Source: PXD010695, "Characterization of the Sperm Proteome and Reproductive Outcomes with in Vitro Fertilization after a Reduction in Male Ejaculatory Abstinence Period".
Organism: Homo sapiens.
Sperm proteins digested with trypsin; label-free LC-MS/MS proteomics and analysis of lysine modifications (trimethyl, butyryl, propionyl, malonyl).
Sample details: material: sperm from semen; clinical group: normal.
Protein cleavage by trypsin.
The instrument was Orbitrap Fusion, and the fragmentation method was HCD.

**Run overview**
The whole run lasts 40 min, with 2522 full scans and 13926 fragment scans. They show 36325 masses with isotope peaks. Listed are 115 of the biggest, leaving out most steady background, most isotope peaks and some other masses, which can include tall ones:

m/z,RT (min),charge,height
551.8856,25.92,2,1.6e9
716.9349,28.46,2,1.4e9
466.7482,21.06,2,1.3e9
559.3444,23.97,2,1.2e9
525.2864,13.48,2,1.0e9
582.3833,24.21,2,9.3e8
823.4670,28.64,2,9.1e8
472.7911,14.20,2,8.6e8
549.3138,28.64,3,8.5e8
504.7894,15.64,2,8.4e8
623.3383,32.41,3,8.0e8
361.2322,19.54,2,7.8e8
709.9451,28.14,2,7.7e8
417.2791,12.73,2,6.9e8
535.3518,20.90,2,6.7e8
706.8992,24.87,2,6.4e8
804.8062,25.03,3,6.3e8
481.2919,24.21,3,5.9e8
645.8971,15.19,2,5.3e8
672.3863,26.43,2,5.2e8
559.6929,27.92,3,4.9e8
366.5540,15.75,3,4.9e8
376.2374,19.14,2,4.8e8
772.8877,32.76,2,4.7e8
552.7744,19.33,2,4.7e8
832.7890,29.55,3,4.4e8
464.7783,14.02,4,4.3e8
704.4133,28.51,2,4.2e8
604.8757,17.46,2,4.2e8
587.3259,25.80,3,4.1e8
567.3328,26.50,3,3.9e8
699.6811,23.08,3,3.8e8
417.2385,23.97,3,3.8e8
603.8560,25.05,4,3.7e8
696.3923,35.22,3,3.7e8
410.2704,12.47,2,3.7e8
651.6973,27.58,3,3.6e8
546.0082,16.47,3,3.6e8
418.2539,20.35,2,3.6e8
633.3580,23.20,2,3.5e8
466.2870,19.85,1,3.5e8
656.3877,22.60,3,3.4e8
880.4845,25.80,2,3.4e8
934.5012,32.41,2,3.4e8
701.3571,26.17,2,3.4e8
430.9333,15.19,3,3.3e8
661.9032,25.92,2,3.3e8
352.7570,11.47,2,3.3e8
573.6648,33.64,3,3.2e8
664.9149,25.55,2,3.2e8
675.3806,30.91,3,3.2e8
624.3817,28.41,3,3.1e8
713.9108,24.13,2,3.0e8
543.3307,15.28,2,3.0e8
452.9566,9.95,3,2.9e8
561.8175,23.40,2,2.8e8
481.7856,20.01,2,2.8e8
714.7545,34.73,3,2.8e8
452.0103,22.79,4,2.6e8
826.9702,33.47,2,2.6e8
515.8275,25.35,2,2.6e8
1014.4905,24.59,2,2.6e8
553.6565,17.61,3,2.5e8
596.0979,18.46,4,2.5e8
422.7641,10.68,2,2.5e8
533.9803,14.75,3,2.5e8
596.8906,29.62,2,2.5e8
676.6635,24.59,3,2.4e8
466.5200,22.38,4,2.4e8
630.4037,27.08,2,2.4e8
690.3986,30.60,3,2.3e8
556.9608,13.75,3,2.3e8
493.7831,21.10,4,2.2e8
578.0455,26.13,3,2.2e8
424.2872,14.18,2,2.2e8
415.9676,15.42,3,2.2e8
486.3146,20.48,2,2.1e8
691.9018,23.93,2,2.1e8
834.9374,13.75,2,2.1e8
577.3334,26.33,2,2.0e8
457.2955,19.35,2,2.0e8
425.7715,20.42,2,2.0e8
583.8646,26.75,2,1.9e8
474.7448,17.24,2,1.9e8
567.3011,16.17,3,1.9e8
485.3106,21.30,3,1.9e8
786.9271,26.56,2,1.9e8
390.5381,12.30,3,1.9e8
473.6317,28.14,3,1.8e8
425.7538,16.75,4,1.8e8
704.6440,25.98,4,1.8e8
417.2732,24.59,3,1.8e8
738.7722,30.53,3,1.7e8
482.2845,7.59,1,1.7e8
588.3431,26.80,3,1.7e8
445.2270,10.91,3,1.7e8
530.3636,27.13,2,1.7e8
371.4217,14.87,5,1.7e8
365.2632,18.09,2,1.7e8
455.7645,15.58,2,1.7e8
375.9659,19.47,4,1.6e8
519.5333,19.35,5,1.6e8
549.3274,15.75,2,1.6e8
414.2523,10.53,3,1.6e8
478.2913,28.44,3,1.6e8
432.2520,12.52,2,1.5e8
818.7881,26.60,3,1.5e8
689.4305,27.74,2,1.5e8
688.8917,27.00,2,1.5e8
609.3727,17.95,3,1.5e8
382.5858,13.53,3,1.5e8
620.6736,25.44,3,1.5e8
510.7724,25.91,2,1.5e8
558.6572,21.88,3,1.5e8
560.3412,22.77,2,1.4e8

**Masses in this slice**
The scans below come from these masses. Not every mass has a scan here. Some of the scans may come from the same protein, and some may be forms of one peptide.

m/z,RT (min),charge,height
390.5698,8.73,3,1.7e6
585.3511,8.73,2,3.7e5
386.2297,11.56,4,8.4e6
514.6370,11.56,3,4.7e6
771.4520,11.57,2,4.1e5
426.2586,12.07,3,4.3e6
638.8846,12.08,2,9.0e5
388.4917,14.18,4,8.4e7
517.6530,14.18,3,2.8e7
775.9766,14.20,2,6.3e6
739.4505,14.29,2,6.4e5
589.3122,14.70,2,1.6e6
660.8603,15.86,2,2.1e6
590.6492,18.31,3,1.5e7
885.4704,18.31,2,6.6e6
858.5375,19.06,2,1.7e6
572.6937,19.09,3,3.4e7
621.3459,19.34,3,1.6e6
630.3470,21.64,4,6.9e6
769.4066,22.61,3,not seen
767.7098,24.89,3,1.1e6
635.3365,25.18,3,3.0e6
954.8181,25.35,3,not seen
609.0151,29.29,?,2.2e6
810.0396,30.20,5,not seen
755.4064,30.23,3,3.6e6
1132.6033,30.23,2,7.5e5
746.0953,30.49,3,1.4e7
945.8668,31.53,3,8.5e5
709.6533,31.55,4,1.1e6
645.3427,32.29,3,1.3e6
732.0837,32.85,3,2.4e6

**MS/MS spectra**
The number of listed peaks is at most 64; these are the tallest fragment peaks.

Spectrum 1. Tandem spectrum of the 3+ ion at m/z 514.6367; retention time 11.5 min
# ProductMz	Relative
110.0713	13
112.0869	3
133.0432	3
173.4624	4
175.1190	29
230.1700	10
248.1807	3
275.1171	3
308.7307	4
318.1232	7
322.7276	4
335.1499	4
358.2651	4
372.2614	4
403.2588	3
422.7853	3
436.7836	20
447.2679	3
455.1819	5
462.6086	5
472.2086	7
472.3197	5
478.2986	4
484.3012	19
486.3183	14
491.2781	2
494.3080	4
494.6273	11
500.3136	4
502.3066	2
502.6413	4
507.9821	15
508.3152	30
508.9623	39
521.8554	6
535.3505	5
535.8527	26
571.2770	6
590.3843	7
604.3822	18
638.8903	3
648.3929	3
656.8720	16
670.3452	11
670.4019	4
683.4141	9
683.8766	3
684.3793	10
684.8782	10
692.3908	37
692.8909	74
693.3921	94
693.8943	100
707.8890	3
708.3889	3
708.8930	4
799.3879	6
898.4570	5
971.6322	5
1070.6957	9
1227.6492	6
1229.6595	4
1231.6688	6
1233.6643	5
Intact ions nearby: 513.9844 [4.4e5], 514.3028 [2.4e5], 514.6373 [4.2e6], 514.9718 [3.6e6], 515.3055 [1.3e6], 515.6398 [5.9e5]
Top hit: (+229.16)-GK(+229.16)VEVVHC(+57.02)R, confident, 99%
Interpreted peaks: precursor-NH3+++ 508.9623; y(1)+ 175.1190; b(6)++ 535.8527; b(4)++ 436.7836; b(7)++ 604.3822; b(5)++ 486.3183; immonium H 110.0713; y(5)+ 670.3452; tag ion 230.1700; b(6)+ 1070.6957; y(2)-NH3+ 318.1232; y(3)+ 472.2086; y(6)+ 799.3879; y(4)+ 571.2770; y(7)+ 898.4570; y(3)-NH3+ 455.1819; b(5)+ 971.6322; y(2)+ 335.1499; b(2)++ 322.7276; b(3)++ 372.2614; immonium R-NH3 112.0869; immonium C(cam) 133.0432

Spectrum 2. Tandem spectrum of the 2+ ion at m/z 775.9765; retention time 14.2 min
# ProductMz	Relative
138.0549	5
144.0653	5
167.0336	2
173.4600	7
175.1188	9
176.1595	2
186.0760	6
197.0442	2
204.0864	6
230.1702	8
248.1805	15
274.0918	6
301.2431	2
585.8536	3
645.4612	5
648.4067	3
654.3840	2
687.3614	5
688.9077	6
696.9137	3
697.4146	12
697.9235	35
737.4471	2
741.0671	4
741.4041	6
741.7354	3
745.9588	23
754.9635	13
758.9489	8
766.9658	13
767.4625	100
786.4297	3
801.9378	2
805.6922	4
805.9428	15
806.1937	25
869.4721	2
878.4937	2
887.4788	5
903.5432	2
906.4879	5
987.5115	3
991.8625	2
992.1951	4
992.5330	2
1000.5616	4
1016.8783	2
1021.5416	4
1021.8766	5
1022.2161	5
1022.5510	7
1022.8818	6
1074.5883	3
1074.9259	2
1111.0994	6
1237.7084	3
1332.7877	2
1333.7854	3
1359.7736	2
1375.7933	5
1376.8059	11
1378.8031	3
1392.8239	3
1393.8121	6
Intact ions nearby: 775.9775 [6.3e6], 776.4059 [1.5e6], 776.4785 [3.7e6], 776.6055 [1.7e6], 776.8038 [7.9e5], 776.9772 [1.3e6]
Top hit: (+229.16)-VYREELK(+229.16)R, leaning, 65%; alternatively something unlisted, doubtful, 35%
Interpreted peaks: precursor-NH3++ 767.4625; precursor-H2O++ 766.9658; y(1)+ 175.1188; tag ion 230.1702; b(7)++ 688.9077; y(3)+ 645.4612; b(5)+ 906.4879; b(3)+ 648.4067; y(5)+ 903.5432; a(5)+ 878.4937; a(1)+ 301.2431

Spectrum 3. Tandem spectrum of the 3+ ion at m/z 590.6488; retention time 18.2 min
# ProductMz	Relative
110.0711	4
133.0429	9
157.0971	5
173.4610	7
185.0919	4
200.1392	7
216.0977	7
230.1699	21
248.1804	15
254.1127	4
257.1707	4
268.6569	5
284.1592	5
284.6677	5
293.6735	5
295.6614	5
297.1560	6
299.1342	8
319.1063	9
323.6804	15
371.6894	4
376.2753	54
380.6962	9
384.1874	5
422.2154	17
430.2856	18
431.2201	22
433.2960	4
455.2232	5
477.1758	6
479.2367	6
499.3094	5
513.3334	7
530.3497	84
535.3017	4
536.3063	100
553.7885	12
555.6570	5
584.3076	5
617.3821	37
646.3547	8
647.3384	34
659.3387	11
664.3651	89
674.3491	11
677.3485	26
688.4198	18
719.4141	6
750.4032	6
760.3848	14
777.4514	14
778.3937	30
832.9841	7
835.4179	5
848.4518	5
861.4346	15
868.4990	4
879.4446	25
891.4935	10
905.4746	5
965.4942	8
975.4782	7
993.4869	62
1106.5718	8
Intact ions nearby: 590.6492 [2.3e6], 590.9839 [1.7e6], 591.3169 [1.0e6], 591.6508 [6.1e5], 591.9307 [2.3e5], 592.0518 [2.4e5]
Top hit: (+229.16)-SIC(+57.02)STTNIQC(+57.02)K(+229.16), confident, 99%
Interpreted peaks: y(2)+ 536.3063; y(3)+ 664.3651; b(7)+ 993.4869; y(1)+ 376.2753; y(3)-NH3+ 647.3384; b(5)+ 778.3937; b(4)+ 677.3485; b(6)+ 879.4446; tag ion 230.1699; b(2)+ 430.2856; b(6)-H2O+ 861.4346; y(4)+ 777.4514; b(5)-H2O+ 760.3848; b(4)-H2O+ 659.3387; y(5)+ 891.4935; immonium C(cam) 133.0429; a(7)+ 965.4942; y(3)-H2O+ 646.3547; b(8)+ 1106.5718; b(7)-H2O+ 975.4782; internal TN 216.0977; a(5)+ 750.4032; y(2)++ 268.6569

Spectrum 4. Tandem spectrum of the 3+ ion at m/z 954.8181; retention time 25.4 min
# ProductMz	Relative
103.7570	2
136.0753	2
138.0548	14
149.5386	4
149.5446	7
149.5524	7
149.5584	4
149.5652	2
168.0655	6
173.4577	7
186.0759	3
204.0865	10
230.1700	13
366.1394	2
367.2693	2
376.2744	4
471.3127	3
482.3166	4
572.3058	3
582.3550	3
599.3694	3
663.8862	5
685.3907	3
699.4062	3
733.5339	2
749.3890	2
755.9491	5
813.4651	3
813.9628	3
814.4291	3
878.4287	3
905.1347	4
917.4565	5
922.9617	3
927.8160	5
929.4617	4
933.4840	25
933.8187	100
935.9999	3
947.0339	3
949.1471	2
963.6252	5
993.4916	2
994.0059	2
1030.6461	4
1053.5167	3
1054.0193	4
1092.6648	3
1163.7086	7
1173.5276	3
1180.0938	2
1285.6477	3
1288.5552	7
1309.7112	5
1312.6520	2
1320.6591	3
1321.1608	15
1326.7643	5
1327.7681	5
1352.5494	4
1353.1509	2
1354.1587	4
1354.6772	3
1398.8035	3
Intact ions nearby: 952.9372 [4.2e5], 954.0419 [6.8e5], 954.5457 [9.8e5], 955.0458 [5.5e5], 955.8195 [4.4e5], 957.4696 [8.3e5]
Top hit: (+229.16)-M(+15.99)QMLEDEDDLAYAETEK(+229.16)K(+229.16), tentative, 50%; alternatively (+229.16)-MQM(+15.99)LEDEDDLAYAETEK(+229.16)K(+229.16), tentative, 50%
Interpreted peaks, taking the likeliest candidate: precursor-CH4SO+++ 933.4840; tag ion 230.1700; y(6)+ 1163.7086; b(9)-CH4SO+ 1288.5552; y(9)++ 755.9491; y(7)+ iso1 1327.7681; y(7)++ 663.8862; y(7)+ 1326.7643; y(4)+ 963.6252; y(1)+ 376.2744; b(6)-CH4SO+ 929.4617; y(4)++ 482.3166; b(9)+ 1352.5494; y(10)++ iso1 813.9628; b(5)+ 878.4287; y(5)+ 1092.6648; b(8)-CH4SO+ 1173.5276; y(8)++ 699.4062; y(10)++ 813.4651; b(4)-CH4SO+ 685.3907; y(6)++ 582.3550; b(3)-CH4SO+ 572.3058; b(5)-CH4SO+ 814.4291; precursor-NH3+++ 949.1471; b(4)+ 749.3890; immonium Y 136.0753; y(2)++ 367.2693; y(2)+ 733.5339

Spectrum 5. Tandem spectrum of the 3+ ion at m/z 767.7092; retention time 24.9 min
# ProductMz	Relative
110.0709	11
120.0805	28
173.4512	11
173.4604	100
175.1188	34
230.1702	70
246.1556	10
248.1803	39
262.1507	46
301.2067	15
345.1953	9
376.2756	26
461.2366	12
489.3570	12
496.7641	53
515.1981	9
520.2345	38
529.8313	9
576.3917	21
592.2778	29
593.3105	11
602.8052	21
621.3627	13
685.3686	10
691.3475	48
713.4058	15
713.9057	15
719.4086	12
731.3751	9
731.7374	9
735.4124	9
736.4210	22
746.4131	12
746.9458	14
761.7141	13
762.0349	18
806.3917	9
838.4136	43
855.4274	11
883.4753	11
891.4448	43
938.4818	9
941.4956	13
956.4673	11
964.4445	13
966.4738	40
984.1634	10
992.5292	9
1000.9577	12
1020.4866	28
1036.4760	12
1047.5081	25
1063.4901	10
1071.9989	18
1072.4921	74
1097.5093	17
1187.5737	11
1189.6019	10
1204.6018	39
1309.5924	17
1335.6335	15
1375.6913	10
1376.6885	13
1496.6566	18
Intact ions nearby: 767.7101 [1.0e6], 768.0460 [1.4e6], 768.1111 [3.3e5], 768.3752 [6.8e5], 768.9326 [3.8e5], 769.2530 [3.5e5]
Top hit: (+229.16)-AC(+57.02)MVFQMPDK(+229.16)DEESR, confident, 99%
Interpreted peaks: tag ion 230.1702; y(6)++ 496.7641; b(4)+ 691.3475; y(2)+ 262.1507; b(5)+ 838.4136; b(11)++ 891.4448; b(6)+ 966.4738; y(8)+ 1204.6018; y(4)+ 520.2345; y(1)+ 175.1188; b(3)+ 592.2778; b(13)++ 1020.4866; immonium F 120.0805; y(8)++ 602.8052; precursor-NH3+++ 762.0349; b(7)+ 1097.5093; b(9)+ 1309.5924; b(1)+ 301.2067; y(9)+ 1335.6335; y(14)++ 1000.9577; b(2)+ 461.2366; y(8)-NH3+ 1187.5737; y(12)++ 855.4274; internal PDK(+229.16)D 685.3686; internal K(+229.16)DEE 731.3751; a(6)+ 938.4818; y(6)+ 992.5292

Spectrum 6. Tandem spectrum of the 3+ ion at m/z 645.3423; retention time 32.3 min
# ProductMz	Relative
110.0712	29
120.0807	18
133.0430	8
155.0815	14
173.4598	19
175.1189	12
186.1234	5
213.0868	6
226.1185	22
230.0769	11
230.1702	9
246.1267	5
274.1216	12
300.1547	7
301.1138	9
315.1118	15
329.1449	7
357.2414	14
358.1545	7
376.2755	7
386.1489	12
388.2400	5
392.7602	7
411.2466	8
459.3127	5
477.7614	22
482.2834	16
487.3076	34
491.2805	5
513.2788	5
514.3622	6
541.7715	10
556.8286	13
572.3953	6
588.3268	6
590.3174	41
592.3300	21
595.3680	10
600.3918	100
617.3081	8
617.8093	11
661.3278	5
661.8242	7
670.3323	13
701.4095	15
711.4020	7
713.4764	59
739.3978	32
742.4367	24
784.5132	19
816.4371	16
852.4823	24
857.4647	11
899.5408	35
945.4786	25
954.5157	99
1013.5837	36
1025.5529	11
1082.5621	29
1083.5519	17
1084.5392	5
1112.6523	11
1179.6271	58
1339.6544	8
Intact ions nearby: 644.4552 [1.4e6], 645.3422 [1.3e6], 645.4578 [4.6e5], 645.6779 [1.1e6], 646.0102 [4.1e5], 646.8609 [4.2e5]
Top hit: (+229.16)-FNTFIHEDIWNIR, confident, 99%
Interpreted peaks: b(4)+ 739.3978; immonium H 110.0712; y(7)+ 945.4786; b(5)+ 852.4823; b(3)+ 592.3300; immonium F 120.0807; y(6)+ 816.4371; y(5)+ 701.4095; y(1)+ 175.1189; b(8)++ iso1 617.8093; y(8)++ 541.7715; tag ion 230.1702; b(8)++ 617.3081; a(4)+ 711.4020; y(4)+ 588.3268; b(2)+ 491.2805

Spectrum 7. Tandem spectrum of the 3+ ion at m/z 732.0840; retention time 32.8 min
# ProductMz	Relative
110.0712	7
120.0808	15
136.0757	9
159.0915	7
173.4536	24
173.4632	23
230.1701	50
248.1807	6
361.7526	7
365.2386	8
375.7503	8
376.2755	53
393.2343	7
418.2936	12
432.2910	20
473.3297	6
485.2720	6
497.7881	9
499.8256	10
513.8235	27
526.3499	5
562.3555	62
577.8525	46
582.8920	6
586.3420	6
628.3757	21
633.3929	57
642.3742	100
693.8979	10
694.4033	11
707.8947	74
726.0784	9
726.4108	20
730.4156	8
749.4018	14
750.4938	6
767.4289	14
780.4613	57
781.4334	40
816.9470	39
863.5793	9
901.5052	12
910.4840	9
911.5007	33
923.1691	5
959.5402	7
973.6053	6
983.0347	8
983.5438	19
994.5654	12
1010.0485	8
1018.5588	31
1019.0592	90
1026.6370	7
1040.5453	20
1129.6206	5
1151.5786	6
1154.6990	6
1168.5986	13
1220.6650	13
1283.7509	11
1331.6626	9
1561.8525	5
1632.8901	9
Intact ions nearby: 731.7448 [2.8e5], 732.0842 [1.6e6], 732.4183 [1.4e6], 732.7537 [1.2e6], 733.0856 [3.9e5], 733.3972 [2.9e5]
Top hit: (+229.16)-YK(+229.16)LYQEMFAWK(+229.16), confident, 99%
Interpreted peaks: b(6)++ 642.3742; b(7)++ 707.8947; y(2)+ 562.3555; y(4)+ 780.4613; y(3)+ 633.3929; y(1)+ 376.2755; tag ion 230.1701; b(5)++ 577.8525; b(8)++ 781.4334; b(9)++ 816.9470; y(5)+ 911.5007; b(4)++ 513.8235; y(6)+ 1040.5453; precursor-NH3+++ 726.4108; b(3)++ 432.2910; immonium F 120.0808; y(7)+ 1168.5986; y(10)++ 901.5052; b(6)+ 1283.7509; immonium Y 136.0757; y(8)+ 1331.6626; precursor-H2O+++ 726.0784; b(9)+ 1632.8901; b(3)+ 863.5793; b(2)++ 375.7503; a(1)+ 365.2386; immonium W 159.0915; b(4)+ 1026.6370; b(1)+ 393.2343; y(7)-NH3+ 1151.5786; b(5)+ 1154.6990; b(2)+ 750.4938; b(8)+ 1561.8525

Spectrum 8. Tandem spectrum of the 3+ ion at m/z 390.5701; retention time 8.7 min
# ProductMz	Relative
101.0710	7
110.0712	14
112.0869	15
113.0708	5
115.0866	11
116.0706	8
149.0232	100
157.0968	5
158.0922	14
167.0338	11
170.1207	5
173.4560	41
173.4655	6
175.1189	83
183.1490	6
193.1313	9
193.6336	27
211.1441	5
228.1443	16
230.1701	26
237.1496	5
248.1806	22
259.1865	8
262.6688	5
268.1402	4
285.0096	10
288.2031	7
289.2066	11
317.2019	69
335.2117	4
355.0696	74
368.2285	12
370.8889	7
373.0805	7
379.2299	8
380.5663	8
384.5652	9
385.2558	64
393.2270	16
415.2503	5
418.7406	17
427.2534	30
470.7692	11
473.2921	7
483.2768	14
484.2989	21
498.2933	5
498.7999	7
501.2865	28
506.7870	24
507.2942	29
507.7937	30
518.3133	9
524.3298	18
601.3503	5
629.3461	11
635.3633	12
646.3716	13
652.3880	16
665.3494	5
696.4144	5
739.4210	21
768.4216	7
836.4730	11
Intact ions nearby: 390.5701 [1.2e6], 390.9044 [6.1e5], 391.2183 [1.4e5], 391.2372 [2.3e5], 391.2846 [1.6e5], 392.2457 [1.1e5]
Top hit: (+229.16)-SPSQRPLR, confident, 99%
Interpreted peaks: y(1)+ 175.1189; b(1)+ 317.2019; y(3)+ 385.2558; y(7)++ 427.2534; b(3)+ 501.2865; tag ion 230.1701; y(6)-NH3+ 739.4210; y(4)-NH3+ 524.3298; y(7)-NH3++ 418.7406; b(5)++ 393.2270; y(5)-NH3+ 652.3880; immonium R-NH3 112.0869; y(1)-NH3+ 158.0922; b(3)-H2O+ 483.2768; y(3)-NH3+ 368.2285; y(7)-NH3+ 836.4730; a(1)+ 289.2066; b(4)+ 629.3461; y(3)++ 193.1313; precursor-H2O+++ 384.5652; y(2)+ 288.2031; b(5)-NH3+ 768.4216; immonium Q 101.0710; a(3)+ 473.2921; b(7)++ iso1 498.7999; internal PL-CO 183.1490; a(4)+ 601.3503; b(7)++ 498.2933; y(4)-NH3++ 262.6688; internal PL 211.1441; y(5)++ 335.2117

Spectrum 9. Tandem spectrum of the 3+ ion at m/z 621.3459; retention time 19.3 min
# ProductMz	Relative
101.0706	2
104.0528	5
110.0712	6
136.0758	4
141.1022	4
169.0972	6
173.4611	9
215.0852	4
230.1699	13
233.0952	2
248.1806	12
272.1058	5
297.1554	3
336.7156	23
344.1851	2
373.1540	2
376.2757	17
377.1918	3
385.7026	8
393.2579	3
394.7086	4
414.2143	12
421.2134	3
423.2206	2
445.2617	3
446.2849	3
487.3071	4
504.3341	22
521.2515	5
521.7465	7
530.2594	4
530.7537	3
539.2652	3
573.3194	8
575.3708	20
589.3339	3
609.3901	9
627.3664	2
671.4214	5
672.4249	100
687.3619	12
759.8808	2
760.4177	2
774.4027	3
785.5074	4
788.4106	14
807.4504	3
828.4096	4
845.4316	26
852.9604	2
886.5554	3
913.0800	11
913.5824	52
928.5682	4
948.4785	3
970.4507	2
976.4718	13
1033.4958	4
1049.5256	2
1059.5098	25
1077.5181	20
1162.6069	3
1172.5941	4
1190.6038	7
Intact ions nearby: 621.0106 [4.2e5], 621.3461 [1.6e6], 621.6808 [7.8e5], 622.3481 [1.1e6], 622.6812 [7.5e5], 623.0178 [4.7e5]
Top hit: (+229.16)-TNQNTGMTLPAQK(+229.16), confident, 99%
Interpreted peaks: y(4)+ 672.4249; b(6)+ 845.4316; b(8)-H2O+ 1059.5098; y(4)++ 336.7156; y(2)+ 504.3341; b(8)+ 1077.5181; y(3)+ 575.3708; y(1)+ 376.2757; b(5)+ 788.4106; b(7)+ 976.4718; tag ion 230.1699; b(4)+ 687.3619; b(3)+ 573.3194; b(9)+ 1190.6038; internal PA 169.0972; immonium M 104.0528; internal PA-CO 141.1022; y(5)+ 785.5074; y(2)-NH3+ 487.3071; internal MT-H2O 215.0852; b(6)-NH3+ 828.4096; b(9)-H2O+ 1172.5941; y(6)+ 886.5554; a(9)+ 1162.6069; b(2)+ 445.2617; y(5)++ 393.2579; a(7)+ 948.4785; internal PAQ 297.1554; internal MT 233.0952; a(8)+ 1049.5256; immonium Q 101.0706; a(5)+ 760.4177

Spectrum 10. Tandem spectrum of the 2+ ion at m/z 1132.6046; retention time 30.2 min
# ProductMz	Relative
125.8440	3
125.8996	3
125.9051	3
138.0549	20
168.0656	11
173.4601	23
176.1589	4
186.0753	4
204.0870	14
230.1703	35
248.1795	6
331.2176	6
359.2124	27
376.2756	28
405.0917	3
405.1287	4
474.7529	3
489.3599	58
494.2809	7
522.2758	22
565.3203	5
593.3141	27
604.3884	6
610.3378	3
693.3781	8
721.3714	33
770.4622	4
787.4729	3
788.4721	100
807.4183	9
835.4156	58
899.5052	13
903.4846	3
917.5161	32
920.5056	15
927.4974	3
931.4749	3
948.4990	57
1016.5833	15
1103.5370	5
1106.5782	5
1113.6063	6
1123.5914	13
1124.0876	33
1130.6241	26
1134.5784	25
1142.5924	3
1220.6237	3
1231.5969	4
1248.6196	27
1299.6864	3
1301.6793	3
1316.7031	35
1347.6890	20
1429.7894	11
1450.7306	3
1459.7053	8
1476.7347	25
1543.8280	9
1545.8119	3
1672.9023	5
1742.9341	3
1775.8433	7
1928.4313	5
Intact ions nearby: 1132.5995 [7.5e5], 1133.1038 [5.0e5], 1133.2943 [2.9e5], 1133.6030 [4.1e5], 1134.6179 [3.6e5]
Top hit: (+229.16)-EYAQNIWNVEPSDLK(+229.16), confident, 99%
Interpreted peaks: y(5)+ 788.4721; y(2)+ 489.3599; b(5)+ 835.4156; b(6)+ 948.4990; tag ion 230.1703; y(9)+ 1316.7031; b(4)+ 721.3714; precursor-NH3++ 1124.0876; y(6)+ 917.5161; y(1)+ 376.2756; b(3)+ 593.3141; b(1)+ 359.2124; b(8)+ 1248.6196; y(8)+ 1130.6241; b(7)+ 1134.5784; b(10)+ 1476.7347; b(2)+ 522.2758; b(9)+ 1347.6890; a(6)+ 920.5056; y(7)+ 1016.5833; precursor-H2O++ 1123.5914; y(6)-H2O+ 899.5052; y(10)+ 1429.7894; y(11)+ 1543.8280; a(5)+ 807.4183; b(10)-NH3+ 1459.7053; a(4)+ 693.3781; a(2)+ 494.2809; b(13)+ 1775.8433; y(8)-NH3+ 1113.6063; y(3)+ 604.3884; a(1)+ 331.2176; a(7)+ 1106.5782; a(3)+ 565.3203; b(8)-NH3+ 1231.5969; y(5)-H2O+ 770.4622; y(13)+ 1742.9341; y(9)-NH3+ 1299.6864; a(8)+ 1220.6237; b(6)-NH3+ 931.4749

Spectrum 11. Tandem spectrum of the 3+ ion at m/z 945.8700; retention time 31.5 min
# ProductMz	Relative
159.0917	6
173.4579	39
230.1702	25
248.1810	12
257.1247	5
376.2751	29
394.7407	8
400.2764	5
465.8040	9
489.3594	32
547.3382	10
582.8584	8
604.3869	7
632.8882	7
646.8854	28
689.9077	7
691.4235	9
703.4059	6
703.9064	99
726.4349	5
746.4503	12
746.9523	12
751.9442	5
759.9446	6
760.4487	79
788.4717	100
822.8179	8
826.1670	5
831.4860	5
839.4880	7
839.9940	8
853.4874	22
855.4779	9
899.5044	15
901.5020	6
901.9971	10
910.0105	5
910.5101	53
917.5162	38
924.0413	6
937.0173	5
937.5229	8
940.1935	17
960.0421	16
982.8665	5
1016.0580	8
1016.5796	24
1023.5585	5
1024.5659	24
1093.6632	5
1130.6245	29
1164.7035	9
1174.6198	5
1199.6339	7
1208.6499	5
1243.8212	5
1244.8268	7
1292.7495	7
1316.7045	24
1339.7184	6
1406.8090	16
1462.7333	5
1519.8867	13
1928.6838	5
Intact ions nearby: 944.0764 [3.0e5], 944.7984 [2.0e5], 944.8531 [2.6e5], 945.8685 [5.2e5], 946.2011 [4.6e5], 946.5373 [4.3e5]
Compared with scan 10, this peptide measures about 571.39 Da heavier. Recurring here: that scan's y(1)+, y(2)+, y(3)+, y(5)+, y(6)+, y(7)+, y(8)+ and y(9)+. Moved by the same mass: that scan's b(2)+ to 1093.6632 (b(5)+ here), b(3)+ to 1164.7035 (b(6)+ here), b(4)+ to 1292.7495 (b(7)+ here), b(5)+ to 1406.8090 (b(8)+ here), b(6)+ to 1519.8867 (b(9)+ here).
Top hit: (+229.16)-TIK(+229.16)EYAQNIWNVEPSDLK(+229.16), confident, 99%
Interpreted peaks: y(5)+ 788.4717; b(8)++ 703.9064; b(9)++ 760.4487; b(11)++ 910.5101; y(6)+ 917.5162; y(2)+ 489.3594; y(1)+ 376.2751; y(8)+ 1130.6245; b(7)++ 646.8854; tag ion 230.1702; b(13)++ 1024.5659; y(7)+ 1016.5796; y(9)+ 1316.7045; b(10)++ 853.4874; precursor-NH3+++ 940.1935; b(8)+ 1406.8090; b(12)++ 960.0421; y(6)-H2O+ 899.5044; b(9)+ 1519.8867; b(11)-NH3++ 901.9971; b(5)++ 547.3382; y(4)+ 691.4235; b(4)++ 465.8040; b(6)+ 1164.7035; b(13)-NH3++ 1016.0580; b(6)++ 582.8584; y(5)++ 394.7407; y(3)+ 604.3869; b(7)+ 1292.7495; immonium W 159.0917; b(11)-H2O++ 901.5020; b(5)+ 1093.6632

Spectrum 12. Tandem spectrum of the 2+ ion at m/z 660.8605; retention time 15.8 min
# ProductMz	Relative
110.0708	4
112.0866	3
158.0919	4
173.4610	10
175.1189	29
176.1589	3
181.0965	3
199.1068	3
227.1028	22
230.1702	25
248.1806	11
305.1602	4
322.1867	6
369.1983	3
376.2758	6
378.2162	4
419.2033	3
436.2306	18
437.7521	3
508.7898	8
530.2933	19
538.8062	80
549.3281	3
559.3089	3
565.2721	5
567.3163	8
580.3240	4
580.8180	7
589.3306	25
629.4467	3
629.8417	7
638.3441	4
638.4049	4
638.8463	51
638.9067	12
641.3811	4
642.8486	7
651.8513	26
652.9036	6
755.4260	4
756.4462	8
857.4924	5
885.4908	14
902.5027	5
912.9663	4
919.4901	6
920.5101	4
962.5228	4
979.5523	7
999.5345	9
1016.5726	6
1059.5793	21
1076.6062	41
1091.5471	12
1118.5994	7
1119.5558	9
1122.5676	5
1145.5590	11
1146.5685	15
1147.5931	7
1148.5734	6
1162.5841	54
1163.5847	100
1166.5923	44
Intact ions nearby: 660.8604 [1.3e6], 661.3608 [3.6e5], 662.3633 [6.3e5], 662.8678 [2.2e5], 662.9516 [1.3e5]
Top hit: (+42.01)-TTPGK(+229.16)ENFR, confident, 99%
Interpreted peaks: y(7)++ 538.8062; y(7)+ 1076.6062; y(1)+ 175.1189; precursor-H2O++ 651.8513; tag ion 230.1702; y(8)++ 589.3306; b(2)-H2O+ 227.1028; y(7)-NH3+ 1059.5793; y(7)-NH3++ 530.2933; y(3)+ 436.2306; b(6)+ 885.4908; b(7)+ 999.5345; b(5)+ 756.4462; y(6)+ 979.5523; y(8)-NH3++ 580.8180; y(2)+ 322.1867; y(4)+ 565.2721; a(6)+ 857.4924; internal PGK(+229.16)EN 755.4260; y(6)-NH3+ 962.5228; y(8)-H2O++ 580.3240; y(2)-NH3+ 305.1602; internal PGK(+229.16)E 641.3811; y(1)-NH3+ 158.0919; immonium R-NH3 112.0866; internal TP-H2O 181.0965; internal TP 199.1068; y(3)-NH3+ 419.2033

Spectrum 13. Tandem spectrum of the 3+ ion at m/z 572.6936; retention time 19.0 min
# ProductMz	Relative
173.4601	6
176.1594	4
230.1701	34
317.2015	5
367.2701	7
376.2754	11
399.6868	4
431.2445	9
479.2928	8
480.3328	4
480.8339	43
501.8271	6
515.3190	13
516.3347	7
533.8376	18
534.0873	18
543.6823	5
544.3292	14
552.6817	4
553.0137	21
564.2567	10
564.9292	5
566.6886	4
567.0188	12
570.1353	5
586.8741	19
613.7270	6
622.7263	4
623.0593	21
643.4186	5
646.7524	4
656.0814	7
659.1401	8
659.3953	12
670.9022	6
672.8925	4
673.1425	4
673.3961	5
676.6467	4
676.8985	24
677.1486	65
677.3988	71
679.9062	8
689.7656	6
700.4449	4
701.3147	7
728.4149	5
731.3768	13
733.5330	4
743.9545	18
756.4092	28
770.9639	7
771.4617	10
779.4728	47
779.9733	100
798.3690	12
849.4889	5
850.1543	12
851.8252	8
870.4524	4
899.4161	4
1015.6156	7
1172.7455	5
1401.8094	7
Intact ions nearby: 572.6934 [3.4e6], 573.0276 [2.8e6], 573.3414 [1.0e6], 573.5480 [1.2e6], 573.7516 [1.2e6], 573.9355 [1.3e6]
Top hit: (+229.16)-SNLPDNLK(+229.16)K(+229.16), confident, 99%
Interpreted peaks: y(4)++ 480.8339; tag ion 230.1701; b(5)+ 756.4092; y(6)++ 586.8741; b(3)+ 544.3292; precursor-NH3+++ 567.0188; y(1)+ 376.2754; b(2)+ 431.2445; a(3)+ 516.3347; y(2)++ 367.2701; b(8)++ 670.9022; b(1)+ 317.2015; y(7)++ 643.4186; y(6)+ 1172.7455; a(5)+ 728.4149; precursor-H2O+++ 566.6886; y(2)+ 733.5330; b(6)+ 870.4524

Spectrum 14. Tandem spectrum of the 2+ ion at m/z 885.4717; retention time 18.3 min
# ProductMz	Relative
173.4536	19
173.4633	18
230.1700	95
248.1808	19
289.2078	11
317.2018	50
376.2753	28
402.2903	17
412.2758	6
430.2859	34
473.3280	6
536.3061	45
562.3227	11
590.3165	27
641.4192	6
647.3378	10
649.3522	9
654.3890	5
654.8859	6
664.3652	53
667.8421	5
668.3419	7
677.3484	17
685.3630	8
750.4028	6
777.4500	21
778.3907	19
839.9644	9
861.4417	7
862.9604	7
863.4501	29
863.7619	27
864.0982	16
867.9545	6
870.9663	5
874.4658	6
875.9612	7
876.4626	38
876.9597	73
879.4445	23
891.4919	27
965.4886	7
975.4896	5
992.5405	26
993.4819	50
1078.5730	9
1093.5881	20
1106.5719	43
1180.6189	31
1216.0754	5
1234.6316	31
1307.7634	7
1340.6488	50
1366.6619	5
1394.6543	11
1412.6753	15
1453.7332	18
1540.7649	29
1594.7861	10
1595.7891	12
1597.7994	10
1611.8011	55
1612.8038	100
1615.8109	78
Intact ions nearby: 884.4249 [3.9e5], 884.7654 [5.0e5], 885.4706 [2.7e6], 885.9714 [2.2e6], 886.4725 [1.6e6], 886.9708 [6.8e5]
Same neutral mass as scan 3, in a different charge state and at about the same time. Recurring here: that scan's b(6)+, b(7)+, b(8)+, y(1)+, y(2)+, y(3)+, y(4)+ and y(5)+.
Top hit: (+229.16)-SIC(+57.02)STTNIQC(+57.02)K(+229.16), confident, 99%
Interpreted peaks: tag ion 230.1700; precursor-NH3++ 876.9597; y(3)+ 664.3652; b(7)+ 993.4819; y(9)+ 1340.6488; b(1)+ 317.2018; y(2)+ 536.3061; b(8)+ 1106.5719; precursor-H2O++ 876.4626; b(2)+ 430.2859; b(9)+ 1234.6316; y(8)+ 1180.6189; y(1)+ 376.2753; b(3)+ 590.3165; y(5)+ 891.4919; y(6)+ 992.5405; b(6)+ 879.4445; y(4)+ 777.4500; y(7)+ 1093.5881; b(5)+ 778.3907; y(10)+ 1453.7332; b(4)+ 677.3484; a(2)+ 402.2903; b(10)+ 1394.6543; a(3)+ 562.3227; a(1)+ 289.2078; y(3)-NH3+ 647.3378; a(8)+ 1078.5730; a(4)+ 649.3522; b(6)-H2O+ 861.4417; a(7)+ 965.4886; a(5)+ 750.4028; y(5)-NH3+ 874.4658; b(2)-H2O+ 412.2758; a(10)+ 1366.6619

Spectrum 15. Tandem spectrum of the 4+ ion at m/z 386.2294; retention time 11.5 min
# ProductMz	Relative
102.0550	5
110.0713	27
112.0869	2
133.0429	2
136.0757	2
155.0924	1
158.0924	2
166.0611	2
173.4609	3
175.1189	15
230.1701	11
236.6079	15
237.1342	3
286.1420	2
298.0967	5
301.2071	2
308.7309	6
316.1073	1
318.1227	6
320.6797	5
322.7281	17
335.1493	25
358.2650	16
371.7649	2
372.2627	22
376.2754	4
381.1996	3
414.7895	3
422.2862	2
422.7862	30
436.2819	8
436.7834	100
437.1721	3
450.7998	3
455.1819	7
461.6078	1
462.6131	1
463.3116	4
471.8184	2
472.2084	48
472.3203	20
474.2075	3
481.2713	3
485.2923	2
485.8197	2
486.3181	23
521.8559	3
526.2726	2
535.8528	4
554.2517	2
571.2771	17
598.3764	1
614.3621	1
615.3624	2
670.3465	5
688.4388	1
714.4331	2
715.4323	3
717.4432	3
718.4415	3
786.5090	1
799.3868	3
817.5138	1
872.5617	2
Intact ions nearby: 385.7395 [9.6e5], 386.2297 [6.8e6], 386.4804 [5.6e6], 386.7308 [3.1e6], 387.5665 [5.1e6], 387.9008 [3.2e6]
Same neutral mass as scan 1, in a different charge state and at about the same time. Shared peaks include that scan's b(5)++, b(6)++, y(1)+, y(2)+, y(3)+, y(4)+, y(5)+ and y(6)+.
Top hit: (+229.16)-GK(+229.16)VEVVHC(+57.02)R, confident, 99%
Interpreted peaks: b(4)++ 436.7834; y(3)+ 472.2084; immonium H 110.0713; y(2)+ 335.1493; b(5)++ 486.3181; b(3)++ 372.2627; b(2)++ 322.7281; y(4)+ 571.2771; y(3)++ 236.6079; y(1)+ 175.1189; tag ion 230.1701; y(3)-NH3+ 455.1819; y(2)-NH3+ 318.1227; y(5)+ 670.3465; immonium E 102.0550; internal HC(+57.02) 298.0967; b(6)++ 535.8528; y(6)+ 799.3868; internal VH 237.1342; y(4)++ 286.1420; b(4)+ 872.5617; immonium C(cam) 133.0429; y(1)-NH3+ 158.0924; immonium R-NH3 112.0869; y(4)-NH3+ 554.2517

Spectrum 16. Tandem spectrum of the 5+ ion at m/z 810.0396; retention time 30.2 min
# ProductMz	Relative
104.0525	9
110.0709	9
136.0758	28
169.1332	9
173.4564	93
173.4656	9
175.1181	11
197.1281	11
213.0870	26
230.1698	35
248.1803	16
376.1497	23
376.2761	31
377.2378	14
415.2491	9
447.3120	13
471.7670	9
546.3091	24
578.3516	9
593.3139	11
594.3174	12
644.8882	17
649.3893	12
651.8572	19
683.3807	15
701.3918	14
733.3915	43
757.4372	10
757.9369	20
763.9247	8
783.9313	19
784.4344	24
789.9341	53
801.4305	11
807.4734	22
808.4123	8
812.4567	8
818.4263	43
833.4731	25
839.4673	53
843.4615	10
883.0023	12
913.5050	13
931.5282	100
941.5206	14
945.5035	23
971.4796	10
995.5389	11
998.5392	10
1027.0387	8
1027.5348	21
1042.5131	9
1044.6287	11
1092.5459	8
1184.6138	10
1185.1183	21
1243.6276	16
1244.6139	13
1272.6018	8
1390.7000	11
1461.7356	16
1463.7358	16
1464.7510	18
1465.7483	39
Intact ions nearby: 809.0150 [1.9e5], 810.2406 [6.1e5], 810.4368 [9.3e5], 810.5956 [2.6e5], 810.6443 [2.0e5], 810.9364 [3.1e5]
Top hit: (+229.16)-M(+15.99)DLEK(+229.16)PNYIVPDYMPVVYDK(+229.16)LPQPPSHR via the M+1 peak, confident, 99%
Interpreted peaks: b(10)++ 839.4673; b(9)++ 789.9341; y(7)+ 818.4263; b(8)++ 733.3915; tag ion 230.1698; immonium Y 136.0758; internal PD 213.0870; y(12)++ 833.4731; b(5)++ 546.3091; y(11)++ iso1 784.4344; b(12)++ 945.5035; internal PDY 376.1497; y(18)++ iso1 1185.1183; b(13)++ iso1 1027.5348; y(11)++ 783.9313; b(7)++ 651.8572; y(9)++ 644.8882; y(8)-H2O+ 913.5050; y(13)++ 883.0023; y(5)+ iso1 594.3174; y(1)+ 175.1181; y(5)+ 593.3139; internal VP 197.1281; y(18)++ 1184.6138; internal VP-CO 169.1332; immonium M 104.0525; immonium H 110.0709; b(13)++ 1027.0387; b(14)++ 1092.5459

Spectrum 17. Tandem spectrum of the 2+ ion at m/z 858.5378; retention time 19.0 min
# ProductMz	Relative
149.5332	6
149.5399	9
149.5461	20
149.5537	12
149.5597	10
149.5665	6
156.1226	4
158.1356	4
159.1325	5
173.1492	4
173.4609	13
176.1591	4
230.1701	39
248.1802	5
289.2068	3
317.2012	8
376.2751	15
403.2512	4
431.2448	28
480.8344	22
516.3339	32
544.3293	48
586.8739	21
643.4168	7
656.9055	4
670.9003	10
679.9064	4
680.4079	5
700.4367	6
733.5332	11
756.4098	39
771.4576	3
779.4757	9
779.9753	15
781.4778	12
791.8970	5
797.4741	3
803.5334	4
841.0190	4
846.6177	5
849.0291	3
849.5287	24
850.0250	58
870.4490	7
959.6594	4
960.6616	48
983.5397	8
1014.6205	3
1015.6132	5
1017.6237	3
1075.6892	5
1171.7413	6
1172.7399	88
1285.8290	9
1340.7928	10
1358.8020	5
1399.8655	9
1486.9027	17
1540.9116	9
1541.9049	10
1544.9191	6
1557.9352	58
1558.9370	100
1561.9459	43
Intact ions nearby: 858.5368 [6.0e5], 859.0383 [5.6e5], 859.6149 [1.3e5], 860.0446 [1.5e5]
The same neutral mass as scan 13, in a different charge state and at about the same time. Shared peaks include that scan's b(6)+, b(8)++, y(1)+, y(2)+, y(4)++, y(6)+, y(6)++ and y(7)++.
Top hit: (+229.16)-SNLPDNLK(+229.16)K(+229.16), confident, 99%
Interpreted peaks: y(6)+ 1172.7399; precursor-NH3++ 850.0250; y(4)+ 960.6616; b(3)+ 544.3293; tag ion 230.1701; b(5)+ 756.4098; a(3)+ 516.3339; b(2)+ 431.2448; precursor-H2O++ 849.5287; y(4)++ 480.8344; y(6)++ 586.8739; y(1)+ 376.2751; y(2)+ 733.5332; b(8)++ 670.9003; b(8)+ 1340.7928; y(8)+ 1399.8655; y(7)+ 1285.8290; b(1)+ 317.2012; b(7)+ 983.5397; b(6)+ 870.4490; y(7)++ 643.4168; y(8)++ 700.4367; y(3)+ 846.6177; y(5)+ 1075.6892; a(2)+ 403.2512; internal PDNLK(+229.16) 797.4741; a(1)+ 289.2068

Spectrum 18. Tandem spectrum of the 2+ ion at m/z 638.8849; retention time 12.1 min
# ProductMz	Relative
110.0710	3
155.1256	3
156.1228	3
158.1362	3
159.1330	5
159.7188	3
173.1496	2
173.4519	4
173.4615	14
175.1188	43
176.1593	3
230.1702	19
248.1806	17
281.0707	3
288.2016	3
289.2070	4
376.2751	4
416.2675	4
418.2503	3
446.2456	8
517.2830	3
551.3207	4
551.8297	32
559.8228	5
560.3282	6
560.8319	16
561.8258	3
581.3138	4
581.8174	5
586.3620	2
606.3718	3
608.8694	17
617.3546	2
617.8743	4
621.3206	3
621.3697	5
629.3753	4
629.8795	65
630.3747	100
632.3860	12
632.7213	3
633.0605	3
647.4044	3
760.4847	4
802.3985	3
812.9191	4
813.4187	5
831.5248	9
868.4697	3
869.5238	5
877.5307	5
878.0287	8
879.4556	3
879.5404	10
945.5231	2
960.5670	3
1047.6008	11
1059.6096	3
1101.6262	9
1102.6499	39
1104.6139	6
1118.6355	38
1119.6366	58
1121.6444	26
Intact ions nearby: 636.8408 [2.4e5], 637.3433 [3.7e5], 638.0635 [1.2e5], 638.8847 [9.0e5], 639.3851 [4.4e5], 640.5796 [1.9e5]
Top hit: (+229.16)-SEALK(+229.16)DR, confident, 98%
Interpreted peaks: precursor-H2O++ 629.8795; y(1)+ 175.1188; b(6)+ 1102.6499; b(6)++ 551.8297; tag ion 230.1702; y(5)+ 831.5248; b(2)+ 446.2456; y(4)+ 760.4847; y(5)++ 416.2675; a(1)+ 289.2070; b(3)+ 517.2830; a(2)+ 418.2503; y(6)+ 960.5670; y(3)+ 647.4044

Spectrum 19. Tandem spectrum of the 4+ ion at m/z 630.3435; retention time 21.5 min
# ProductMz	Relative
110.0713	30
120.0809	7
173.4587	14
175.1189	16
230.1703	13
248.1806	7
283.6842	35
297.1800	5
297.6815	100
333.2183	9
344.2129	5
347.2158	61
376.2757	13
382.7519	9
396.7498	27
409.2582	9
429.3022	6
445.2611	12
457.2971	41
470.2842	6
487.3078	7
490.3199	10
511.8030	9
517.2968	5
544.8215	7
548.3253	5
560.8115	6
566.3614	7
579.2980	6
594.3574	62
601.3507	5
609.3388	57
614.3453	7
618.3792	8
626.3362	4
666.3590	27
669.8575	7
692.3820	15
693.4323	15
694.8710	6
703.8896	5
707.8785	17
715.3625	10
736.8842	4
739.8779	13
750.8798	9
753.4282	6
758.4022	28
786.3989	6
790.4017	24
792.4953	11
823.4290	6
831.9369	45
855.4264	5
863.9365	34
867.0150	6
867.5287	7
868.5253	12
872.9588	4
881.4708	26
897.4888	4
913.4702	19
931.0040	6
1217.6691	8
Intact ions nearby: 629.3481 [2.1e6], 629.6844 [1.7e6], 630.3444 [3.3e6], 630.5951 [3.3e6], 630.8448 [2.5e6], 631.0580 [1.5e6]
Top hit: (+229.16)-NLHVVFTM(+15.99)NPSSEGLK(+229.16)DR, confident, 99%
Interpreted peaks: b(3)++ 297.6815; b(3)+ 594.3574; b(4)++ 347.2158; y(9)++ 609.3388; y(13)-CH4SO++ 831.9369; b(2)+ 457.2971; y(13)++ 863.9365; immonium H 110.0713; y(12)-CH4SO++ 758.4022; y(10)++ 666.3590; b(5)++ 396.7498; y(14)-CH4SO++ 881.4708; y(12)++ 790.4017; y(14)++ 913.4702; y(11)-CH4SO++ 707.8785; y(1)+ 175.1189; tag ion 230.1703; y(11)++ 739.8779; b(5)+ 792.4953; y(5)++ 409.2582; b(7)-H2O++ 511.8030; y(9)+ 1217.6691; a(3)+ 566.3614; immonium F 120.0809; precursor-CH4SO++++ 614.3453; b(6)++ 470.2842; a(2)+ 429.3022; y(8)++ 560.8115; b(1)+ 344.2129; y(13)-NH3++ 855.4264; y(7)++ 517.2968

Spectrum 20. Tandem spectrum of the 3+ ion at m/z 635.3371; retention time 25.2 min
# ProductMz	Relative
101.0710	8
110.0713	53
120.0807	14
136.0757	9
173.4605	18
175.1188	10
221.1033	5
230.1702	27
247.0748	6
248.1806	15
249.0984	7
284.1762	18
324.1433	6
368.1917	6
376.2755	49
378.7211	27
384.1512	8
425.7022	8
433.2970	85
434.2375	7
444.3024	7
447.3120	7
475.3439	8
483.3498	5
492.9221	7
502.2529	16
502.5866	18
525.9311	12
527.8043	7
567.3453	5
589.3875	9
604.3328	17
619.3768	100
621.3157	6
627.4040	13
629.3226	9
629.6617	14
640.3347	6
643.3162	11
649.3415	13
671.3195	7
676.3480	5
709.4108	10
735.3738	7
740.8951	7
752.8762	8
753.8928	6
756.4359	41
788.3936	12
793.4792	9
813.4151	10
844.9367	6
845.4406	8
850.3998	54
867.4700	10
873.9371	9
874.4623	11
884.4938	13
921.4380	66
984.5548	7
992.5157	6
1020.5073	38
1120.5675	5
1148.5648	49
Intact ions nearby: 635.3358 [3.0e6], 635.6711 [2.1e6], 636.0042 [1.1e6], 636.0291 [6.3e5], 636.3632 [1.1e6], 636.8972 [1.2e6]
Top hit: (+229.16)-TLC(+57.02)MDAVQHWGK(+229.16), confident, 99%
Interpreted peaks: y(3)+ 619.3768; y(2)+ 433.2970; b(6)+ 921.4380; b(5)+ 850.3998; immonium H 110.0713; y(1)+ 376.2755; b(8)+ 1148.5648; y(4)+ 756.4359; b(7)+ 1020.5073; tag ion 230.1702; y(4)++ 378.7211; b(3)+ 604.3328; precursor-NH3+++ 629.6617; y(5)+ 884.4938; b(9)++ 643.3162; y(5)-NH3+ 867.4700; immonium Q 101.0710; y(5)-NH3++ 434.2375; b(4)+ 735.3738; b(2)+ 444.3024; y(7)++ 527.8043; a(7)+ 992.5157; internal HW 324.1433; internal MD 247.0748; a(8)+ 1120.5675

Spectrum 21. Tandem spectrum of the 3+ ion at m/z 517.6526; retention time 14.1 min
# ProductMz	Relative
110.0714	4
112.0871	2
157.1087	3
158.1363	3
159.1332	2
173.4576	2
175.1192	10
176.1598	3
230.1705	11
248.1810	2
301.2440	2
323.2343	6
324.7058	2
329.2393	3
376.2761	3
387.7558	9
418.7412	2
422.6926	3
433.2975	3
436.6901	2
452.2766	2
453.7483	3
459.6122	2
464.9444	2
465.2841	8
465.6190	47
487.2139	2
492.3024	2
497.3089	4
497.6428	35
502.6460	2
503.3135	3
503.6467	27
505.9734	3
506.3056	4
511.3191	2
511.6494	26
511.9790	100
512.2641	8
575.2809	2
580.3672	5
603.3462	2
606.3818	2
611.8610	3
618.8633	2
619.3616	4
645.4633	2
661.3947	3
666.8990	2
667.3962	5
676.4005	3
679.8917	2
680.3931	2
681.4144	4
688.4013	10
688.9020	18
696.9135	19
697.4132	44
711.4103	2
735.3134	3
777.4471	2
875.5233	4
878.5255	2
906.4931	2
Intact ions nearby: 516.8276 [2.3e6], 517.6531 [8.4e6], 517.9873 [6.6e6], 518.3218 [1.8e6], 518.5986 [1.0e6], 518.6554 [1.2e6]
Top hit: (+229.16)-VYREELK(+229.16)R, confident, 99%
Interpreted peaks: precursor-NH3+++ 511.9790; precursor-H2O+++ 511.6494; tag ion 230.1705; y(1)+ 175.1192; y(4)++ 387.7558; y(3)++ 323.2343; b(5)++ 453.7483; y(7)++ 611.8610; b(1)+ 329.2393; y(1)-H2O+ 157.1087; b(3)++ 324.7058; b(4)+ 777.4471; b(5)+ 906.4931; y(5)++ 452.2766; a(1)+ 301.2440; y(3)+ 645.4633; b(2)+ 492.3024; immonium R-NH3 112.0871; y(7)-NH3++ 603.3462

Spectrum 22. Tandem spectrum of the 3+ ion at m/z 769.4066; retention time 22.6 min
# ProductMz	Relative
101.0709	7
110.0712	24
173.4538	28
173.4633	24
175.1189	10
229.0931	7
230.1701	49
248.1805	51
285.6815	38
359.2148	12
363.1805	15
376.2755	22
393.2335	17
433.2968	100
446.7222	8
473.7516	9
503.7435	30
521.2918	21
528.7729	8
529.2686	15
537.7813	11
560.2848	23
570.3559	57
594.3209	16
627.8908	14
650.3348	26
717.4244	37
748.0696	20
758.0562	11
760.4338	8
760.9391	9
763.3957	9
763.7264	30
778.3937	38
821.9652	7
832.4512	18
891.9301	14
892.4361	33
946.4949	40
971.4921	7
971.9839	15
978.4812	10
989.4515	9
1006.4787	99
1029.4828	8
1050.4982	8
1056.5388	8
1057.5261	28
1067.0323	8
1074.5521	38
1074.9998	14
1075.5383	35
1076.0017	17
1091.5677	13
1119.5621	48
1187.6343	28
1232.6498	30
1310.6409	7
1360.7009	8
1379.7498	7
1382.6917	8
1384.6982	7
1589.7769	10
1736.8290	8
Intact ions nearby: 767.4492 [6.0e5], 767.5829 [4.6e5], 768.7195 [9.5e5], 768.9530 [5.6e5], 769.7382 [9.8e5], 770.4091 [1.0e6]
Top hit: (+229.16)-YQEQNNILQNDFHGK(+229.16), confident, 99%
Interpreted peaks: y(2)+ 433.2968; b(6)+ 1006.4787; y(3)+ 570.3559; tag ion 230.1701; b(7)+ 1119.5621; y(6)+ 946.4949; y(3)++ 285.6815; y(7)+ 1074.5521; b(4)+ 778.3937; y(4)+ 717.4244; b(5)+ 892.4361; b(8)+ 1232.6498; precursor-NH3+++ 763.7264; y(8)+ 1187.6343; y(7)-NH3+ 1057.5261; b(3)+ 650.3348; immonium H 110.0712; y(1)+ 376.2755; b(2)+ 521.2918; y(5)+ 832.4512; b(1)+ 393.2335; y(8)++ 594.3209; y(7)-NH3++ 529.2686; a(7)+ 1091.5677; y(4)++ 359.2148; y(7)++ 537.7813; a(6)+ 978.4812; b(11)+ 1589.7769; b(6)-NH3+ 989.4515; y(6)++ 473.7516; precursor-H2O+++ 763.3957; y(7)-H2O+ 1056.5388; y(7)-H2O++ 528.7729; b(12)+ 1736.8290; b(9)+ 1360.7009; immonium Q 101.0709; internal NN 229.0931

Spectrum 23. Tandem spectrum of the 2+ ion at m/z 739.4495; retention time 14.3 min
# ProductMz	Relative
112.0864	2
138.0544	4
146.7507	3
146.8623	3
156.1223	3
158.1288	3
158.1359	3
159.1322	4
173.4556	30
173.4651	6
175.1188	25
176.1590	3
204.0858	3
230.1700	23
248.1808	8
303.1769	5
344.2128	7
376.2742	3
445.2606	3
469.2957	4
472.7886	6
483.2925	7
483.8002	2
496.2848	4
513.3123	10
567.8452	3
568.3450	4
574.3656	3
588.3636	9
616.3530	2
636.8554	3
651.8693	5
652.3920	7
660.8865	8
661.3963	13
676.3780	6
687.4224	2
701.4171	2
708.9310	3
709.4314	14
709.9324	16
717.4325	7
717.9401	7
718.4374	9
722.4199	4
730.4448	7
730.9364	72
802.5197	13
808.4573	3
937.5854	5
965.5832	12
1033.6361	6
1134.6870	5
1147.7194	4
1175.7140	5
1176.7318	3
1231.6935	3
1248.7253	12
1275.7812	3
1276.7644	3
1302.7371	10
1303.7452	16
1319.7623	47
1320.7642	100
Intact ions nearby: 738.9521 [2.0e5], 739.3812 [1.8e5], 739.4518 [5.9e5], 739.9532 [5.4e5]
Top hit: (+229.16)-NTK(+229.16)YPIQR, confident, 99%
Interpreted peaks: precursor-NH3++ 730.9364; y(1)+ 175.1188; tag ion 230.1700; b(3)+ 802.5197; b(4)+ 965.5832; y(4)+ 513.3123; b(6)++ 588.3636; precursor-H2O++ 730.4448; b(7)++ 652.3920; b(1)+ 344.2128; b(4)++ 483.2925; y(5)+ 676.3780; y(6)+ 1033.6361; y(7)+ 1134.6870; b(6)+ 1175.7140; y(2)+ 303.1769; a(4)+ 937.5854; y(7)++ iso1 568.3450; a(6)+ 1147.7194; y(4)-NH3+ 496.2848; b(2)+ 445.2606; y(7)++ 567.8452; immonium R-NH3 112.0864

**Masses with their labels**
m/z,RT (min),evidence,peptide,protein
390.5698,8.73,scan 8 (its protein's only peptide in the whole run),(+229.16)-SPSQRPLR,SPPL2C (rests on one peptide)
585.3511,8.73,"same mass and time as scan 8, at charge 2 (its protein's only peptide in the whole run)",(+229.16)-SPSQRPLR,SPPL2C (rests on one peptide)
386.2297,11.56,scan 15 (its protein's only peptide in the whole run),(+229.16)-GK(+229.16)VEVVHC(+57.02)R,CFAP61 (rests on one peptide)
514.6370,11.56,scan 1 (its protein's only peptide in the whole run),(+229.16)-GK(+229.16)VEVVHC(+57.02)R,CFAP61 (rests on one peptide)
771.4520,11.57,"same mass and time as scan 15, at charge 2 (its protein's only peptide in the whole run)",(+229.16)-GK(+229.16)VEVVHC(+57.02)R,CFAP61 (rests on one peptide)
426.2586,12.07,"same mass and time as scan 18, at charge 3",(+229.16)-SEALK(+229.16)DR,DYNC1H1
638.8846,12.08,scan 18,(+229.16)-SEALK(+229.16)DR,DYNC1H1
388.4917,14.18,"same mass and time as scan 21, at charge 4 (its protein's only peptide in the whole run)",(+229.16)-VYREELK(+229.16)R,ANXA1 (rests on one peptide)
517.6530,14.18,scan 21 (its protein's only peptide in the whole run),(+229.16)-VYREELK(+229.16)R,ANXA1 (rests on one peptide)
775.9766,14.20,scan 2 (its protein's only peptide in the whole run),(+229.16)-VYREELK(+229.16)R (uncertain),"ANXA1, if the peptide is right (rests on one peptide)"
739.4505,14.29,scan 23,(+229.16)-NTK(+229.16)YPIQR,DYNC1H1
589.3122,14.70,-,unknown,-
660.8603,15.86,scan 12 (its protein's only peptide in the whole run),(+42.01)-TTPGK(+229.16)ENFR,KPNA1 (rests on one peptide)
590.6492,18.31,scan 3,(+229.16)-SIC(+57.02)STTNIQC(+57.02)K(+229.16),RNASE4
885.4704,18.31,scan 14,(+229.16)-SIC(+57.02)STTNIQC(+57.02)K(+229.16),RNASE4
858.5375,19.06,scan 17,(+229.16)-SNLPDNLK(+229.16)K(+229.16),DYNC1H1
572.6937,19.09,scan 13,(+229.16)-SNLPDNLK(+229.16)K(+229.16),DYNC1H1
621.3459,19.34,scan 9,(+229.16)-TNQNTGMTLPAQK(+229.16),RIGI
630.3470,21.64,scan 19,(+229.16)-NLHVVFTM(+15.99)NPSSEGLK(+229.16)DR,DYNC1H1
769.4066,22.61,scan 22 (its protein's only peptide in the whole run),(+229.16)-YQEQNNILQNDFHGK(+229.16),CCDC196 (rests on one peptide)
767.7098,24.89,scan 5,(+229.16)-AC(+57.02)MVFQMPDK(+229.16)DEESR,RIGI
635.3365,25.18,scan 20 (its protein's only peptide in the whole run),(+229.16)-TLC(+57.02)MDAVQHWGK(+229.16),MGAM (rests on one peptide)
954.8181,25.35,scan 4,(+229.16)-M(+15.99)QMLEDEDDLAYAETEK(+229.16)K(+229.16) (site uncertain),DYNC1H1
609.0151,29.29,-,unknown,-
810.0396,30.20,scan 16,(+229.16)-M(+15.99)DLEK(+229.16)PNYIVPDYMPVVYDK(+229.16)LPQPPSHR via the M+1 peak,DYNC1H1
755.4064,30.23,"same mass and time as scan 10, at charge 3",(+229.16)-EYAQNIWNVEPSDLK(+229.16),PYGL
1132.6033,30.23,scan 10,(+229.16)-EYAQNIWNVEPSDLK(+229.16),PYGL
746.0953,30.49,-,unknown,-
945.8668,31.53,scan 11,(+229.16)-TIK(+229.16)EYAQNIWNVEPSDLK(+229.16),PYGL
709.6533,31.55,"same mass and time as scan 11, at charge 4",(+229.16)-TIK(+229.16)EYAQNIWNVEPSDLK(+229.16),PYGL
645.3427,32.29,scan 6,(+229.16)-FNTFIHEDIWNIR,RNASE4
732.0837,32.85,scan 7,(+229.16)-YK(+229.16)LYQEMFAWK(+229.16),DYNC1H1

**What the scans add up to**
- Scans 3, 6 and 14: 2 peptides of Ribonuclease 4 (RNASE4, P34096). These scans cover residues 70-93 of its 147 residues.
- Scans 4, 7, 13, 16, 17, 18, 19 and 23: 7 peptides of Cytoplasmic dynein 1 heavy chain 1 (DYNC1H1, Q14204). These scans cover residues 369-376, 980-990, 1405-1411, 2026-2034, 3061-3078, 3113-3140 and 4346-4363 of its 4646 residues.
- Scans 5 and 9: 2 peptides of Antiviral innate immune response receptor RIG-I (RIGI, O95786). These scans cover residues 519-533 and 667-679 of its 925 residues.
- Scans 10 and 11: 2 peptides of Glycogen phosphorylase, liver form (PYGL, P06737). These scans cover residues 817-834 of its 847 residues.